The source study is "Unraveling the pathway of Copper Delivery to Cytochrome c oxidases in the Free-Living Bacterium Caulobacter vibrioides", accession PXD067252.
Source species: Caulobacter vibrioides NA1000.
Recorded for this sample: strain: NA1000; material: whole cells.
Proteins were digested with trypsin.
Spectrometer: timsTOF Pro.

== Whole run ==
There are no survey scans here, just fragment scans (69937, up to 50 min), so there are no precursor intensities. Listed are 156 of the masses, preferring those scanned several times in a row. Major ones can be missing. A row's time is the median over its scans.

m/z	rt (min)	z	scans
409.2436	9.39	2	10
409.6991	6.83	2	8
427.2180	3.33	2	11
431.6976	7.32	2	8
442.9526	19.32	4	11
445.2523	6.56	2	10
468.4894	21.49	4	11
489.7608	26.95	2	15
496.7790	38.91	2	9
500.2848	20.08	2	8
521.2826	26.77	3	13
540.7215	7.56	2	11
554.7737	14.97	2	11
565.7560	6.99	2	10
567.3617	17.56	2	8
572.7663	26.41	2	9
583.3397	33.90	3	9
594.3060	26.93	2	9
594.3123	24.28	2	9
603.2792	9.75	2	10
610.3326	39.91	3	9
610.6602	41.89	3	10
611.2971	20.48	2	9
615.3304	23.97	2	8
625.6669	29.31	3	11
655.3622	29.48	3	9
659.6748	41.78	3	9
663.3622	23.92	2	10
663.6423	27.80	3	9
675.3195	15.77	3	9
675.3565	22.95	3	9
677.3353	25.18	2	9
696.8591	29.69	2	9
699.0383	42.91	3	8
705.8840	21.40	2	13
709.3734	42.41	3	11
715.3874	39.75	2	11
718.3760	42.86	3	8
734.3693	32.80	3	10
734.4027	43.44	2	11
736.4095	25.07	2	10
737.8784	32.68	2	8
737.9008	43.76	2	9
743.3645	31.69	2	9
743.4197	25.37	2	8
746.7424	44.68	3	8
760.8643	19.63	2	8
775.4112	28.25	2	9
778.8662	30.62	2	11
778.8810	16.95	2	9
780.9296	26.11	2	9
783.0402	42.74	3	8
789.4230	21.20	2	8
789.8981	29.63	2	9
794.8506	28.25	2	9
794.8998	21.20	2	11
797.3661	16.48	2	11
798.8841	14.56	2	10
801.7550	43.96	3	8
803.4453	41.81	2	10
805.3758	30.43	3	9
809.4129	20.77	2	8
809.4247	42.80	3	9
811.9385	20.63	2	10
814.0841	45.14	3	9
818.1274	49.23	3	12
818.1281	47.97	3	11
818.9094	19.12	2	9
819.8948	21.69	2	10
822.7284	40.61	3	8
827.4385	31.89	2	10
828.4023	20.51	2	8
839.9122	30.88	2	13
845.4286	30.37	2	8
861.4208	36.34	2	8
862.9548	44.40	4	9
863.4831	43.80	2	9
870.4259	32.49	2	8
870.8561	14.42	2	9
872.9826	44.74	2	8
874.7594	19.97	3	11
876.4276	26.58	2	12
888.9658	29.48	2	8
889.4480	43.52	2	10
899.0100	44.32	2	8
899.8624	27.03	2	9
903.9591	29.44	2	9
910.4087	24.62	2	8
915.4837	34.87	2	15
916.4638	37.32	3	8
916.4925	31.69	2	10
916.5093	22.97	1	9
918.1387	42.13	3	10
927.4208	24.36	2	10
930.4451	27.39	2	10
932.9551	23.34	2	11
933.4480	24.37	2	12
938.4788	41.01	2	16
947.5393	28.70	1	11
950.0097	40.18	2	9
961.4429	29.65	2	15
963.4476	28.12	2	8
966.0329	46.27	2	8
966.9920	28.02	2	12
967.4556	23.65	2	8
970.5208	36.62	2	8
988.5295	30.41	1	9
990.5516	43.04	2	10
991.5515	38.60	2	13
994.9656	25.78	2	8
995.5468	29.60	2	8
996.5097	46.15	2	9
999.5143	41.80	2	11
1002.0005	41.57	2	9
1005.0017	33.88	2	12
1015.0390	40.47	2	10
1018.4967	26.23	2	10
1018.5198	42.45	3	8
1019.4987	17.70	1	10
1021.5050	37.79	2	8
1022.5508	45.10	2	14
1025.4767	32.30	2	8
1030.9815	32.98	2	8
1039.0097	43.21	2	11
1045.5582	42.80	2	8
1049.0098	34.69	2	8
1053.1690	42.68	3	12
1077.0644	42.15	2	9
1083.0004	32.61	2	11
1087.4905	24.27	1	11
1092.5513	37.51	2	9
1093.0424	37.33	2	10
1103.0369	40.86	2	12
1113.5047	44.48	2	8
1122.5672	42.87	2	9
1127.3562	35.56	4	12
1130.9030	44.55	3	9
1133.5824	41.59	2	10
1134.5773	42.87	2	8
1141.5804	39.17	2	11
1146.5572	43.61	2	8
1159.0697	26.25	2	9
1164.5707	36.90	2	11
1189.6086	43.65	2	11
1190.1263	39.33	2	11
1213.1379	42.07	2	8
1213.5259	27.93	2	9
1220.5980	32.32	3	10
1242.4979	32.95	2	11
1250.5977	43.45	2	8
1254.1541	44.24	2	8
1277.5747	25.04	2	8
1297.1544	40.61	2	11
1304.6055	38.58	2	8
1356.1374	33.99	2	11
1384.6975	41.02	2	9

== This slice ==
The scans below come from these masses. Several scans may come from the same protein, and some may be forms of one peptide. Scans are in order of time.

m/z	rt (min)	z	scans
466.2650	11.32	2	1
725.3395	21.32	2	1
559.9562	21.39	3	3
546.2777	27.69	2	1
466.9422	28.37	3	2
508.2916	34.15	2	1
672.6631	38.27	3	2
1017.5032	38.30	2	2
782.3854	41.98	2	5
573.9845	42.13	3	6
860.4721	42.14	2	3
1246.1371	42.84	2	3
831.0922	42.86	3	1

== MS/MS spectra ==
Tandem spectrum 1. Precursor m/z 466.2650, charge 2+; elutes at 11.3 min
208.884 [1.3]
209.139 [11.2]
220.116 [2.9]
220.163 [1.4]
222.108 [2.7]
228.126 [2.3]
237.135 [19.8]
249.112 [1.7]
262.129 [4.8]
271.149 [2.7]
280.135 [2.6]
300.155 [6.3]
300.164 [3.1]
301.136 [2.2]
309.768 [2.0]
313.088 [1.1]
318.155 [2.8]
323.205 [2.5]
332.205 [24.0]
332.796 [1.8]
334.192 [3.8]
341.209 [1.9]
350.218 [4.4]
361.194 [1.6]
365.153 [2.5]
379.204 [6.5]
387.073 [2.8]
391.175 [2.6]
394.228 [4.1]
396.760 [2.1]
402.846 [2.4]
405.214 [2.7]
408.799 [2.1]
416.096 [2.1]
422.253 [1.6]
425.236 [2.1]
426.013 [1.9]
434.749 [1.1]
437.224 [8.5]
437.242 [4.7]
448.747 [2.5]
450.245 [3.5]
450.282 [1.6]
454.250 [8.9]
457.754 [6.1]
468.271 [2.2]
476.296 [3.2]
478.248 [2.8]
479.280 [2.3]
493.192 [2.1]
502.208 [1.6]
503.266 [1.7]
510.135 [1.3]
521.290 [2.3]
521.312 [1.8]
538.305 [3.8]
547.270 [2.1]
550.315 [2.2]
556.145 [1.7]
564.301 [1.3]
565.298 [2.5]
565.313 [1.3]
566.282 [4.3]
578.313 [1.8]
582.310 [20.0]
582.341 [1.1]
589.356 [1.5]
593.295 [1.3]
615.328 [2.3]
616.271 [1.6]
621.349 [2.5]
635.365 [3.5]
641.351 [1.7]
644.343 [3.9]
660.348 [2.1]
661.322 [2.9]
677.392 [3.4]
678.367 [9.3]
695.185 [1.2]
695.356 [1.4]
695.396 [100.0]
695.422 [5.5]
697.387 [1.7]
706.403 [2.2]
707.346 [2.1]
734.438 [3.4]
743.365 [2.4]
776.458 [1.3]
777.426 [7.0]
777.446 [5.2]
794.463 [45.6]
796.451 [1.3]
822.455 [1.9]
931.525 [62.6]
Ranked matches:
1. HVLQHAAR 0.99
Fragment ions: 454.250 -> y4 | 582.310 -> y5 | 695.396 -> y6 | 794.463 -> y7 | 237.135 -> b2 | 350.218 -> b3 | 615.328 -> b5 | 379.204 -> b7(2+) | 300.164 -> y3-17 | 437.224 -> y4-17 | 678.367 -> y6-17 | 777.446 -> y7-17 | 332.205 -> b3-18 | 209.139 -> a2 | 457.754 -> precursor-17(2+) | 931.525 -> precursor | 450.245 -> internal-LQHA

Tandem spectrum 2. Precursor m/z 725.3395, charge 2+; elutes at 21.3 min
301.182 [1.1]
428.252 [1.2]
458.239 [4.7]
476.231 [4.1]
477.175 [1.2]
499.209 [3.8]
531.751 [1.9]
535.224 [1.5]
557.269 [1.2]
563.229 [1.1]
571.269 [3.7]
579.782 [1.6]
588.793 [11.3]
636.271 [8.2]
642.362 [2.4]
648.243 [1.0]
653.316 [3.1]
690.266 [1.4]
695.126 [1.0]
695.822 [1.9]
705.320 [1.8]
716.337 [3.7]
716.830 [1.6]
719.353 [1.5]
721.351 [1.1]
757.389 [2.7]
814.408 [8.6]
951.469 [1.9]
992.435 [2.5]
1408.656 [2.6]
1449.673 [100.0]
Ranked matches:
1. SGEPQHGDLAPADR 0.99
Fragment ions: 458.239 -> y4 | 642.362 -> y6 | 757.389 -> y7 | 814.408 -> y8 | 951.469 -> y9 | 476.231 -> y9(2+) | 588.793 -> y11(2+) | 653.316 -> y12(2+) | 499.209 -> b5 | 636.271 -> b6 | 992.435 -> b10 | 531.751 -> y10-17(2+) | 579.782 -> y11-18(2+) | 716.337 -> precursor-18(2+) | 716.830 -> precursor-17(2+) | 1449.673 -> precursor | 535.224 -> internal-PQHGD

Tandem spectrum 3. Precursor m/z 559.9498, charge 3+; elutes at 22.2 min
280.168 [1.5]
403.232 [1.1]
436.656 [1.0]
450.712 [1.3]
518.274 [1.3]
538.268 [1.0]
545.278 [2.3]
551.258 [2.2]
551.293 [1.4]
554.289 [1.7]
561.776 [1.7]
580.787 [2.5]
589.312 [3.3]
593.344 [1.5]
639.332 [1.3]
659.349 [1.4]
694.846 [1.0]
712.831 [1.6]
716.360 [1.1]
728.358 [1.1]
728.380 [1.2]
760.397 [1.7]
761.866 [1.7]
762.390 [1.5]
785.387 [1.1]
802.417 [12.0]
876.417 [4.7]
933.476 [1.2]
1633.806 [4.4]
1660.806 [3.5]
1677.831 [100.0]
Ranked matches:
1. VRDFATADGADRIDR 0.90
Fragment ions: 403.232 -> y3 | 280.168 -> y4(2+) | 802.417 -> y7 | 545.278 -> y10(2+) | 580.787 -> y11(2+) | 518.274 -> b4 | 589.312 -> b5 | 876.417 -> b8 | 694.846 -> b13(2+) | 728.358 -> y6-17 | 785.387 -> y7-17 | 450.712 -> y8-17(2+) | 551.258 -> b11-18(2+) | 1677.831 -> precursor

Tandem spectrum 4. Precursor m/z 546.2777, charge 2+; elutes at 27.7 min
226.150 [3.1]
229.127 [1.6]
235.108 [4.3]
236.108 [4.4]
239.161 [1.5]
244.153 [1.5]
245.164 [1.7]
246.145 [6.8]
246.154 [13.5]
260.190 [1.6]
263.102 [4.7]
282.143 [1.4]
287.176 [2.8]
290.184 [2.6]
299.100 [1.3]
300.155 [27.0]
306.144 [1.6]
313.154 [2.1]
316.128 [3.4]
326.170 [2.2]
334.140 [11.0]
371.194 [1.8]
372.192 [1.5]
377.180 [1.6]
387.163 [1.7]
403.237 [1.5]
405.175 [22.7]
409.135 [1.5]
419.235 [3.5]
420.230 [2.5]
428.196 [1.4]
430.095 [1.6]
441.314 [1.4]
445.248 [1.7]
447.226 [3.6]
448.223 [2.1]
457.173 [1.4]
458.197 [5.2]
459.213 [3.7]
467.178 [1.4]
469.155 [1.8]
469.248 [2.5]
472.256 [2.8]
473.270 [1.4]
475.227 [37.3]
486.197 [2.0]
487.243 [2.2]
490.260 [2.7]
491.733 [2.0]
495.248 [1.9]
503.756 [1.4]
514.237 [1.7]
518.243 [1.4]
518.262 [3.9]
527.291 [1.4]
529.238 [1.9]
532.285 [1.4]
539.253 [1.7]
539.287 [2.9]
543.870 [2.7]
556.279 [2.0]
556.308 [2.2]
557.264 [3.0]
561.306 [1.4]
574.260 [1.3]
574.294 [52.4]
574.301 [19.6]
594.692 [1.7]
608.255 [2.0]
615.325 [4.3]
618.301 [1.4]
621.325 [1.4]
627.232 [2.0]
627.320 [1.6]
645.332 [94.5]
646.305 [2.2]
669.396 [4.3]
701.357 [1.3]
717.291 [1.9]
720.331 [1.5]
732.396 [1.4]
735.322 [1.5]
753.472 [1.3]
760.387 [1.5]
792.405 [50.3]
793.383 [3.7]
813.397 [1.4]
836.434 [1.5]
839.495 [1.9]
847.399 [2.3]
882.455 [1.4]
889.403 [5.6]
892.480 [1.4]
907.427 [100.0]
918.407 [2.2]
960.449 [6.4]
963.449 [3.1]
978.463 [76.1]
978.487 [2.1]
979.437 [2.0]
Ranked matches:
1. IADFAVNDAR 0.99
Fragment ions: 246.154 -> y2 | 475.227 -> y4 | 574.294 -> y5 | 645.332 -> y6 | 792.405 -> y7 | 907.427 -> y8 | 978.463 -> y9 | 300.155 -> b3 | 447.226 -> b4 | 518.262 -> b5 | 229.127 -> y2-17 | 458.197 -> y4-17 | 556.279 -> y5-18 | 557.264 -> y5-17 | 627.320 -> y6-18 | 960.449 -> y9-18 | 282.143 -> b3-18 | 235.108 -> internal-DF-28 | 263.102 -> internal-DF | 334.140 -> internal-ADF | 405.175 -> internal-ADFA

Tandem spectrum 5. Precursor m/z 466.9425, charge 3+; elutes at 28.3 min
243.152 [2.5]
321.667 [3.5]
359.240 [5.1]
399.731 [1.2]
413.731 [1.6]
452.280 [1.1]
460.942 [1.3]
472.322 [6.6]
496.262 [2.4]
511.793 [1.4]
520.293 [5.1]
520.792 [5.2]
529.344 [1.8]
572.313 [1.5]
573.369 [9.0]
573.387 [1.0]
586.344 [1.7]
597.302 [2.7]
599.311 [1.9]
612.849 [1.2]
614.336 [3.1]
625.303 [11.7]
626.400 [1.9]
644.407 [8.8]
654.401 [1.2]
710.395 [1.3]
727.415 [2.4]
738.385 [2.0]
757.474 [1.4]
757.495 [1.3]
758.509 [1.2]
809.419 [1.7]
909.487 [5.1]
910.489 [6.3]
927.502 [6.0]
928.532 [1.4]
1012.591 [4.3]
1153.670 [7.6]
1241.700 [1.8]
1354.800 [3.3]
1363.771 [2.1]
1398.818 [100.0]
Ranked matches:
1. ARREEIATLIAR 0.99
Fragment ions: 359.240 -> y3 | 472.322 -> y4 | 573.369 -> y5 | 644.407 -> y6 | 757.495 -> y7 | 586.344 -> y10(2+) | 321.667 -> b5(2+) | 413.731 -> b7(2+) | 927.502 -> b8 | 520.792 -> b9(2+) | 1153.670 -> b10 | 612.849 -> b11(2+) | 626.400 -> y6-18 | 496.262 -> b4-17 | 625.303 -> b5-17 | 738.385 -> b6-17 | 809.419 -> b7-17 | 909.487 -> b8-18 | 910.489 -> b8-17 | 511.793 -> b9-18(2+) | 460.942 -> precursor-18(3+) | 1398.818 -> precursor

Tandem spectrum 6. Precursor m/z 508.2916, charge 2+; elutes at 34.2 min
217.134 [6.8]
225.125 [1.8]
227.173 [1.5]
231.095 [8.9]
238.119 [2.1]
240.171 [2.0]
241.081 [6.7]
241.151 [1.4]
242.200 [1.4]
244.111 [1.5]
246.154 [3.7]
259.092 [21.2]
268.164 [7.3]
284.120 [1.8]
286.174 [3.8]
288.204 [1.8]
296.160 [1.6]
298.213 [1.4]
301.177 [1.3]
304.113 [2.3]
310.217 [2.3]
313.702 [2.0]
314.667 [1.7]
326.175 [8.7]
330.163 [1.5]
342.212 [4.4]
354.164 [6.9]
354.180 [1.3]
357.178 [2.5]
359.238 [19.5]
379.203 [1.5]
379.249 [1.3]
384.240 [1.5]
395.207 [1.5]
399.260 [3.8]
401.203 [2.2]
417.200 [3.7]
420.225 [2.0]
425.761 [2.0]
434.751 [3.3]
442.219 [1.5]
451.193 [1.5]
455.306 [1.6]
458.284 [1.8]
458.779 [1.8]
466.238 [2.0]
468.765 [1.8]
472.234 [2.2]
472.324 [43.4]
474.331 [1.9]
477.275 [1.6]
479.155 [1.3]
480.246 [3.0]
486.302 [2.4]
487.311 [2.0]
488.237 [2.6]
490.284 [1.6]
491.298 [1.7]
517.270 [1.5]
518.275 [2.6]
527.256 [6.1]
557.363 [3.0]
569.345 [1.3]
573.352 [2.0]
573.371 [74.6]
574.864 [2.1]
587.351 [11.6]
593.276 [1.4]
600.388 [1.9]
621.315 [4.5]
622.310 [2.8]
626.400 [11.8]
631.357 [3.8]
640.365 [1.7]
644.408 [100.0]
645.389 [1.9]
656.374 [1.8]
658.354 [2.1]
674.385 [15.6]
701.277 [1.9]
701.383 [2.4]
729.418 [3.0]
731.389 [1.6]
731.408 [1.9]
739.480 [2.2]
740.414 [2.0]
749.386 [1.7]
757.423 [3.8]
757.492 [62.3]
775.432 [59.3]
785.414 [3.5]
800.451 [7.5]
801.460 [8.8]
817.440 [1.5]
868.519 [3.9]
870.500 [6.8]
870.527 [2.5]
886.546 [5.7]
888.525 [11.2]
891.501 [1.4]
Relative to scan 5, the neutral mass is about 383.24 Da lighter. Shared peaks include that scan's y3, y4, y5, y6 and y7.
Ranked matches:
1. EEIATLIAR 0.99
Fragment ions: 246.154 -> y2 | 359.238 -> y3 | 472.324 -> y4 | 573.371 -> y5 | 644.408 -> y6 | 757.492 -> y7 | 379.249 -> y7(2+) | 259.092 -> b2 | 342.212 -> y3-17 | 626.400 -> y6-18 | 313.702 -> y6-18(2+) | 739.480 -> y7-18 | 868.519 -> y8-18 | 241.081 -> b2-18 | 354.164 -> b3-18 | 231.095 -> a2 | 227.173 -> internal-LI | 268.164 -> internal-IAT-18 | 286.174 -> internal-IAT | 298.213 -> internal-LIA | 399.260 -> internal-IATL

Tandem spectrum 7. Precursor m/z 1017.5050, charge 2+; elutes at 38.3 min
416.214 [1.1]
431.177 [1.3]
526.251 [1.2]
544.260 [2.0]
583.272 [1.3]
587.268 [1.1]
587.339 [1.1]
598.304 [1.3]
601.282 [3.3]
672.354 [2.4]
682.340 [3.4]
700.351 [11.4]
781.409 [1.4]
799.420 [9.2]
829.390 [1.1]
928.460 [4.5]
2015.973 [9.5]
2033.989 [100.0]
Ranked matches:
1. ETGKPMWEALTEADSVAAK 0.60
Fragment ions: 416.214 -> b4 | 2033.989 -> precursor

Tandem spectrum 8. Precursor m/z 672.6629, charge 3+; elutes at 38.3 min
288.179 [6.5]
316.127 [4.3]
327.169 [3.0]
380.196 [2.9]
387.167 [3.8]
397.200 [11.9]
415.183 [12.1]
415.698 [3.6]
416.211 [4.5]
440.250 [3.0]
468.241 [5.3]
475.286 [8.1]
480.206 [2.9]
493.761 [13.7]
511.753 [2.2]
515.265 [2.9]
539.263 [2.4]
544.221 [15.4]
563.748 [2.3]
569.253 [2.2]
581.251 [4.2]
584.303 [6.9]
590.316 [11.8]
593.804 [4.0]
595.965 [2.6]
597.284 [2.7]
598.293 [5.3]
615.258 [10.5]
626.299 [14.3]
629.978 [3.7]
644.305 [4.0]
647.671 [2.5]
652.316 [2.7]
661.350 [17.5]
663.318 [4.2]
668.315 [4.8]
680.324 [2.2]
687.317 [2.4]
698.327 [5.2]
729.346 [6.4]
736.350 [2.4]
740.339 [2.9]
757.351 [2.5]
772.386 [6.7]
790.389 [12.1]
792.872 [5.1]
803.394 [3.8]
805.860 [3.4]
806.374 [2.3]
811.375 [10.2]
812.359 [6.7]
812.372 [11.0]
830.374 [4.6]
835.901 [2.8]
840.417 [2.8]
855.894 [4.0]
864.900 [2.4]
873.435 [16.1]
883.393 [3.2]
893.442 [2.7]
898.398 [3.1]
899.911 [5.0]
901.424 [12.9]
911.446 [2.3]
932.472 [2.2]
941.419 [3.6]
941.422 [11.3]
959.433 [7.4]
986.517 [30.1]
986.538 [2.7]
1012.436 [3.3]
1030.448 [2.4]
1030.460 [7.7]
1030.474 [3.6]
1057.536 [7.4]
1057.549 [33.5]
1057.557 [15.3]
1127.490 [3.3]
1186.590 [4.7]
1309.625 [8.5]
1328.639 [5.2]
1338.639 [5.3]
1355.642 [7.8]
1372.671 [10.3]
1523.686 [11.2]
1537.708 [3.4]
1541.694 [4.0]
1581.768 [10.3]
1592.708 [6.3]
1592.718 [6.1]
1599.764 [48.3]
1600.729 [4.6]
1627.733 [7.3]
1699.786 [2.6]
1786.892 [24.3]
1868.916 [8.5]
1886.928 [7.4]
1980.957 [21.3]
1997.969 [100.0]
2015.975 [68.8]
Ranked matches:
1. ETGKPMWEALT(-h2o)EADSVAAK 0.90
Fragment ions: 475.286 -> y5 | 590.316 -> y6 | 661.350 -> y7 | 790.389 -> y8 | 873.435 -> y9 | 986.517 -> y10 | 493.761 -> y10(2+) | 1057.549 -> y11 | 1186.590 -> y12 | 593.804 -> y12(2+) | 1372.671 -> y13 | 893.442 -> y17(2+) | 595.965 -> y17(3+) | 1886.928 -> y18 | 416.211 -> b4 | 644.305 -> b6 | 830.374 -> b7 | 415.698 -> b7(2+) | 959.433 -> b8 | 1030.460 -> b9 | 1355.642 -> b12 | 1541.694 -> b14 | 899.911 -> b17(2+) | 772.386 -> y8-18 | 1868.916 -> y18-18 | 626.299 -> b6-18 | 812.372 -> b7-18 | 941.419 -> b8-18 | 1012.436 -> b9-18 | 1523.686 -> b14-18 | 805.860 -> b15-18(2+) | 855.894 -> b16-17(2+) | 2015.975 -> precursor | 387.167 -> internal-WEA | 544.221 -> internal-PMWE | 615.258 -> internal-PMWEA

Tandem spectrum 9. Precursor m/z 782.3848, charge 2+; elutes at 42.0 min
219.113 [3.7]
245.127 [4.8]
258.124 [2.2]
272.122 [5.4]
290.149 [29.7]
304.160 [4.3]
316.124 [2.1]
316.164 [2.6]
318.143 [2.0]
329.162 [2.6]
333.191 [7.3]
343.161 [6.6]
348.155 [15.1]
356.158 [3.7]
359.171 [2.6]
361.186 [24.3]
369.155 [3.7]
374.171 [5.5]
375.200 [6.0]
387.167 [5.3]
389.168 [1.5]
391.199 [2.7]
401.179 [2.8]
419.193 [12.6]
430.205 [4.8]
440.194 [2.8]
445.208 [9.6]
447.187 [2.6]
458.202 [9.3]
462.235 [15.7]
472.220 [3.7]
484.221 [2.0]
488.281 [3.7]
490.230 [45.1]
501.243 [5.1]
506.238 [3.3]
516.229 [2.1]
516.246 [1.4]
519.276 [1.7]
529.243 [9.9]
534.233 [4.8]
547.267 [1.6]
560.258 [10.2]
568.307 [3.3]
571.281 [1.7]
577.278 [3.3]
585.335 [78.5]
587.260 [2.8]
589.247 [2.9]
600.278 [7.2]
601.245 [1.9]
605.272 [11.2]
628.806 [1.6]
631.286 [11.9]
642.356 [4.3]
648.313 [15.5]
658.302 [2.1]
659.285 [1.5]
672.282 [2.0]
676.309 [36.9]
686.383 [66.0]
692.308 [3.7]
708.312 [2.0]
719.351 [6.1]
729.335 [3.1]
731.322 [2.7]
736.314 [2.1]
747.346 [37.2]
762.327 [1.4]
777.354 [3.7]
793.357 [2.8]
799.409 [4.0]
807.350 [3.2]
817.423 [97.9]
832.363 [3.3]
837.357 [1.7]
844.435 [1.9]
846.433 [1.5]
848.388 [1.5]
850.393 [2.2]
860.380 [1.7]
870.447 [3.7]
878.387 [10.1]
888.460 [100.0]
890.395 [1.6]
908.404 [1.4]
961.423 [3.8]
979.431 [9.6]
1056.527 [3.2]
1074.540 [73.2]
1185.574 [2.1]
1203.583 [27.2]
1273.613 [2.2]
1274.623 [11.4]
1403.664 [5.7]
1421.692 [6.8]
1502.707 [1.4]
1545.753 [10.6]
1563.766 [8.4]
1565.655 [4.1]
Ranked matches:
1. AAFAEWAMTPLAER 0.99
Fragment ions: 304.160 -> y2 | 375.200 -> y3 | 488.281 -> y4 | 585.335 -> y5 | 686.383 -> y6 | 817.423 -> y7 | 888.460 -> y8 | 1074.540 -> y9 | 1203.583 -> y10 | 1274.623 -> y11 | 1421.692 -> y12 | 290.149 -> b3 | 361.186 -> b4 | 490.230 -> b5 | 676.309 -> b6 | 747.346 -> b7 | 878.387 -> b8 | 979.431 -> b9 | 568.307 -> y5-17 | 799.409 -> y7-18 | 870.447 -> y8-18 | 1056.527 -> y9-18 | 1185.574 -> y10-18 | 628.806 -> y11-18(2+) | 472.220 -> b5-18 | 658.302 -> b6-18 | 729.335 -> b7-18 | 860.380 -> b8-18 | 961.423 -> b9-18 | 333.191 -> a4 | 462.235 -> a5 | 648.313 -> a6 | 719.351 -> a7 | 850.393 -> a8 | 1563.766 -> precursor | 219.113 -> internal-AF | 258.124 -> internal-WA | 348.155 -> internal-FAE | 369.155 -> internal-AEW-18 | 387.167 -> internal-AEW | 419.193 -> internal-AFAE | 458.202 -> internal-AEWA | 534.233 -> internal-FAEW

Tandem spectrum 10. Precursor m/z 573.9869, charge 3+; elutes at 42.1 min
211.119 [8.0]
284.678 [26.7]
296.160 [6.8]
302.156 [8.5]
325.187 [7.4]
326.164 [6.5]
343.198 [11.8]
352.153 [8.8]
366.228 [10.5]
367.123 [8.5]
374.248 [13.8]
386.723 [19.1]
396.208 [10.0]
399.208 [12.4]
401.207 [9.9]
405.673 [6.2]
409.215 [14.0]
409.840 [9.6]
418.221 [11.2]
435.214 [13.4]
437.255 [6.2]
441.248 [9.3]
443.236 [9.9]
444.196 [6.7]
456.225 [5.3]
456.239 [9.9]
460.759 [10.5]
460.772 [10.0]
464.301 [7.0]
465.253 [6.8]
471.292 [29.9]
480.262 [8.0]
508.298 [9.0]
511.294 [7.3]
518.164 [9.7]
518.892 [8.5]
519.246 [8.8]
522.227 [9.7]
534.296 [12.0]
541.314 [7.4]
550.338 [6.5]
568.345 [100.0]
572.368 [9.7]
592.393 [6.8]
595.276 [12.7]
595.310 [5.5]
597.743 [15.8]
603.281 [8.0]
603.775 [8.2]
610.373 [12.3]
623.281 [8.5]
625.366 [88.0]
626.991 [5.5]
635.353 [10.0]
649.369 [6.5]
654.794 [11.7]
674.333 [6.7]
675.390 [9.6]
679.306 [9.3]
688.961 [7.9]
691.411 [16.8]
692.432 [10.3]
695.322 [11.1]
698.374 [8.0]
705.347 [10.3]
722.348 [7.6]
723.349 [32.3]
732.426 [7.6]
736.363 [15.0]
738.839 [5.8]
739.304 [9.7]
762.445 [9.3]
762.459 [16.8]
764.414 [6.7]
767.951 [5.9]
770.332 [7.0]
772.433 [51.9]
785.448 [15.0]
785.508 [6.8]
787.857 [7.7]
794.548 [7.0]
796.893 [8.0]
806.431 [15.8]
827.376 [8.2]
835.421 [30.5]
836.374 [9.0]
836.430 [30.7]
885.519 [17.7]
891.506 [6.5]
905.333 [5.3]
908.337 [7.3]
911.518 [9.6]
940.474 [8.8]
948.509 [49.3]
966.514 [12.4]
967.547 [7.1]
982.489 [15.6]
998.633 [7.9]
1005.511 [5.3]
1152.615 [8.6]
Ranked matches:
1. GEALDHVLLFGPPGLGK 0.99
Fragment ions: 471.292 -> y5 | 568.345 -> y6 | 284.678 -> y6(2+) | 625.366 -> y7 | 772.433 -> y8 | 386.723 -> y8(2+) | 885.519 -> y9 | 675.390 -> y13(2+) | 623.281 -> b6 | 722.348 -> b7 | 835.421 -> b8 | 418.221 -> b8(2+) | 948.509 -> b9 | 1152.615 -> b11 | 409.215 -> b8-18(2+) | 325.187 -> internal-PGLG | 836.430 -> b8 iso1

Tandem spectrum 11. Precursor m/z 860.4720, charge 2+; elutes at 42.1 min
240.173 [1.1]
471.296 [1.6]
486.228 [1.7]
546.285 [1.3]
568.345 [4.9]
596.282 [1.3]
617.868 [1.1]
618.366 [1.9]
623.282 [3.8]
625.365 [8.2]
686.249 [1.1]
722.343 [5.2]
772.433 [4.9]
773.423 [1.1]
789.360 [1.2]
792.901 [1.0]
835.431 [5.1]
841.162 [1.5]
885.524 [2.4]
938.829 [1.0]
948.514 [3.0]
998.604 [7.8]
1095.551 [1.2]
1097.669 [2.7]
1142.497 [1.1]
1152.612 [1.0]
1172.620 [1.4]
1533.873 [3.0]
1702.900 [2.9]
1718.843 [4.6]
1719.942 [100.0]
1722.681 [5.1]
Same neutral mass as scan 10, at another charge and at about the same time. Shared peaks include that scan's b8, b9, b11, y5, y6, y7, y8 and y9.
Ranked matches:
1. GEALDHVLLFGPPGLGK 0.99
Fragment ions: 471.296 -> y5 | 568.345 -> y6 | 625.365 -> y7 | 772.433 -> y8 | 885.524 -> y9 | 998.604 -> y10 | 1097.669 -> y11 | 617.868 -> y12(2+) | 1533.873 -> y15 | 486.228 -> b5 | 623.282 -> b6 | 722.343 -> b7 | 835.431 -> b8 | 948.514 -> b9 | 1152.612 -> b11 | 1719.942 -> precursor

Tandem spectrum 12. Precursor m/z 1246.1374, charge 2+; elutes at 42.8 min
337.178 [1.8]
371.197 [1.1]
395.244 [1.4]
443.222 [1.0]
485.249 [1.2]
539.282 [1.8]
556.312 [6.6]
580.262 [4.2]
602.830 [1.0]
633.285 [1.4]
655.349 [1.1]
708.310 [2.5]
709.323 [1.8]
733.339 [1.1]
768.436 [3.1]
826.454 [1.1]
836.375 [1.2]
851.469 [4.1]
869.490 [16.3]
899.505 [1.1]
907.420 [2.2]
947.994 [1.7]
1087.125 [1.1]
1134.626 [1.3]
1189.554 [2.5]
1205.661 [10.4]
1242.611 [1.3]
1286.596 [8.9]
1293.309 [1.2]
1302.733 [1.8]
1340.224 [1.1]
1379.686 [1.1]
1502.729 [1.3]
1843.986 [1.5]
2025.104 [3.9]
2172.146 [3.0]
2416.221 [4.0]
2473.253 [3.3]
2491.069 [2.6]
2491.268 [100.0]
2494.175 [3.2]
Ranked matches:
1. AYLHLGLTPPAAPPGQAQGALFDEG 0.99
Fragment ions: 580.262 -> y5 | 708.310 -> y7 | 836.375 -> y8 | 907.420 -> y9 | 1189.554 -> y12 | 1286.596 -> y13 | 485.249 -> b4 | 655.349 -> b6 | 768.436 -> b7 | 869.490 -> b8 | 1134.626 -> b11 | 1205.661 -> b12 | 1302.733 -> b13 | 2025.104 -> b21 | 2172.146 -> b22 | 2416.221 -> b24 | 633.285 -> y6-18 | 851.469 -> b8-18 | 947.994 -> b20-17(2+) | 2491.268 -> precursor

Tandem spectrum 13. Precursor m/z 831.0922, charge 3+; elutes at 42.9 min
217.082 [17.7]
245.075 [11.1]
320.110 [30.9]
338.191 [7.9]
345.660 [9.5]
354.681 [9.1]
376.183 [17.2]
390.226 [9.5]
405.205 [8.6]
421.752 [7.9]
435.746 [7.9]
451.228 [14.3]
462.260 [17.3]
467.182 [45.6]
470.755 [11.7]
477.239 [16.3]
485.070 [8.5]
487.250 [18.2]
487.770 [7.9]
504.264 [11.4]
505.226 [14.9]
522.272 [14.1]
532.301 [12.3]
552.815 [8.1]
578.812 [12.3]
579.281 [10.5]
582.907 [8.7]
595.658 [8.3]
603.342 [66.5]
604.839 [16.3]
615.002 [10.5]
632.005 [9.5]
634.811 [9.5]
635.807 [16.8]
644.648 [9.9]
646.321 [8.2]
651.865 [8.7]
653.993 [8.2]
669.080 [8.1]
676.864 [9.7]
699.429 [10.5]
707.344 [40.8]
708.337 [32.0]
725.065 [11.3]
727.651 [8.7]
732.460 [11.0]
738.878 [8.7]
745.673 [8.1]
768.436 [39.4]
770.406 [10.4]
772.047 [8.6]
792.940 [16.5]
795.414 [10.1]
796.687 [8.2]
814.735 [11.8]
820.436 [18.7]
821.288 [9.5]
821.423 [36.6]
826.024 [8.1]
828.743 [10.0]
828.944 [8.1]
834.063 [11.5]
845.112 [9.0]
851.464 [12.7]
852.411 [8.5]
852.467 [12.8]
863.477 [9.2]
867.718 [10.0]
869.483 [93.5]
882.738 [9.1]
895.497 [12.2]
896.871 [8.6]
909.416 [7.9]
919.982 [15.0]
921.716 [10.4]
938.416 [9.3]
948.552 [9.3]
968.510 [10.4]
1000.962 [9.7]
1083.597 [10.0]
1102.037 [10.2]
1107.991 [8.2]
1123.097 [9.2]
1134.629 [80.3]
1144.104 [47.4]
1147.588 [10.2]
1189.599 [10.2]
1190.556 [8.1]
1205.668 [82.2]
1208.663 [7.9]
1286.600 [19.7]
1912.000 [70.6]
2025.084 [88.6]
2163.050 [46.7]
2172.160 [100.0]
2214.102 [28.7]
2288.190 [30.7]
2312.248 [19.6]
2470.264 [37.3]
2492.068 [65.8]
The same neutral mass as scan 12, in a different charge state and at about the same time. Shared peaks include that scan's b7, b8, b11, b12, b21, b22 and y13.
Ranked matches:
1. AYLHLGLTPPAAPPGQAQGALFDEG 0.90
Fragment ions: 320.110 -> y3 | 467.182 -> y4 | 1286.600 -> y13 | 768.436 -> b7 | 869.483 -> b8 | 532.301 -> b10(2+) | 1134.629 -> b11 | 1205.668 -> b12 | 603.342 -> b12(2+) | 651.865 -> b13(2+) | 792.940 -> b16(2+) | 1912.000 -> b20 | 2025.084 -> b21 | 2172.160 -> b22 | 1144.104 -> b23(2+) | 851.464 -> b8-18 | 217.082 -> internal-DE-28 | 245.075 -> internal-DE | 451.228 -> internal-PPGQA | 505.226 -> internal-LFDE | 852.467 -> b8-18 iso1

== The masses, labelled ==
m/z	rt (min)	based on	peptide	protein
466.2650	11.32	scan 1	HVLQHAAR	ruvB
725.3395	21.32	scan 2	SGEPQHGDLAPADR	ruvB
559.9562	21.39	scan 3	VRDFATADGADRIDR	ruvB
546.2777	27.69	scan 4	IADFAVNDAR	astD1
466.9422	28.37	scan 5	ARREEIATLIAR	astD1
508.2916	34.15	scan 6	EEIATLIAR	astD1
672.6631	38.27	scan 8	ETGKPMWEALT(-h2o)EADSVAAK	astD1
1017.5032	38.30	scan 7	ETGKPMWEALTEADSVAAK (uncertain)	astD1, if the peptide is right
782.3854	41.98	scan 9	AAFAEWAMTPLAER	astD1
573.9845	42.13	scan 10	GEALDHVLLFGPPGLGK	ruvB
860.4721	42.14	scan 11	GEALDHVLLFGPPGLGK	ruvB
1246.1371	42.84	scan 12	AYLHLGLTPPAAPPGQAQGALFDEG	ruvB
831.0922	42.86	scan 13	AYLHLGLTPPAAPPGQAQGALFDEG	ruvB

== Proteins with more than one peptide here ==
- Scans 1, 2, 3, 10, 11, 12 and 13: 5 peptides of Holliday junction branch migration complex subunit RuvB (ruvB, B8H454). These scans cover residues 6-19, 50-66, 189-196, 228-242 and 322-346 of its 346 residues.
- Scans 4, 5, 6, 8 and 9: 5 peptides of N-succinylglutamate 5-semialdehyde dehydrogenase 1 (astD1, Q9AAL5). These scans cover residues 17-26, 37-50 and 63-93 of its 472 residues. Scan 7 may belong here too.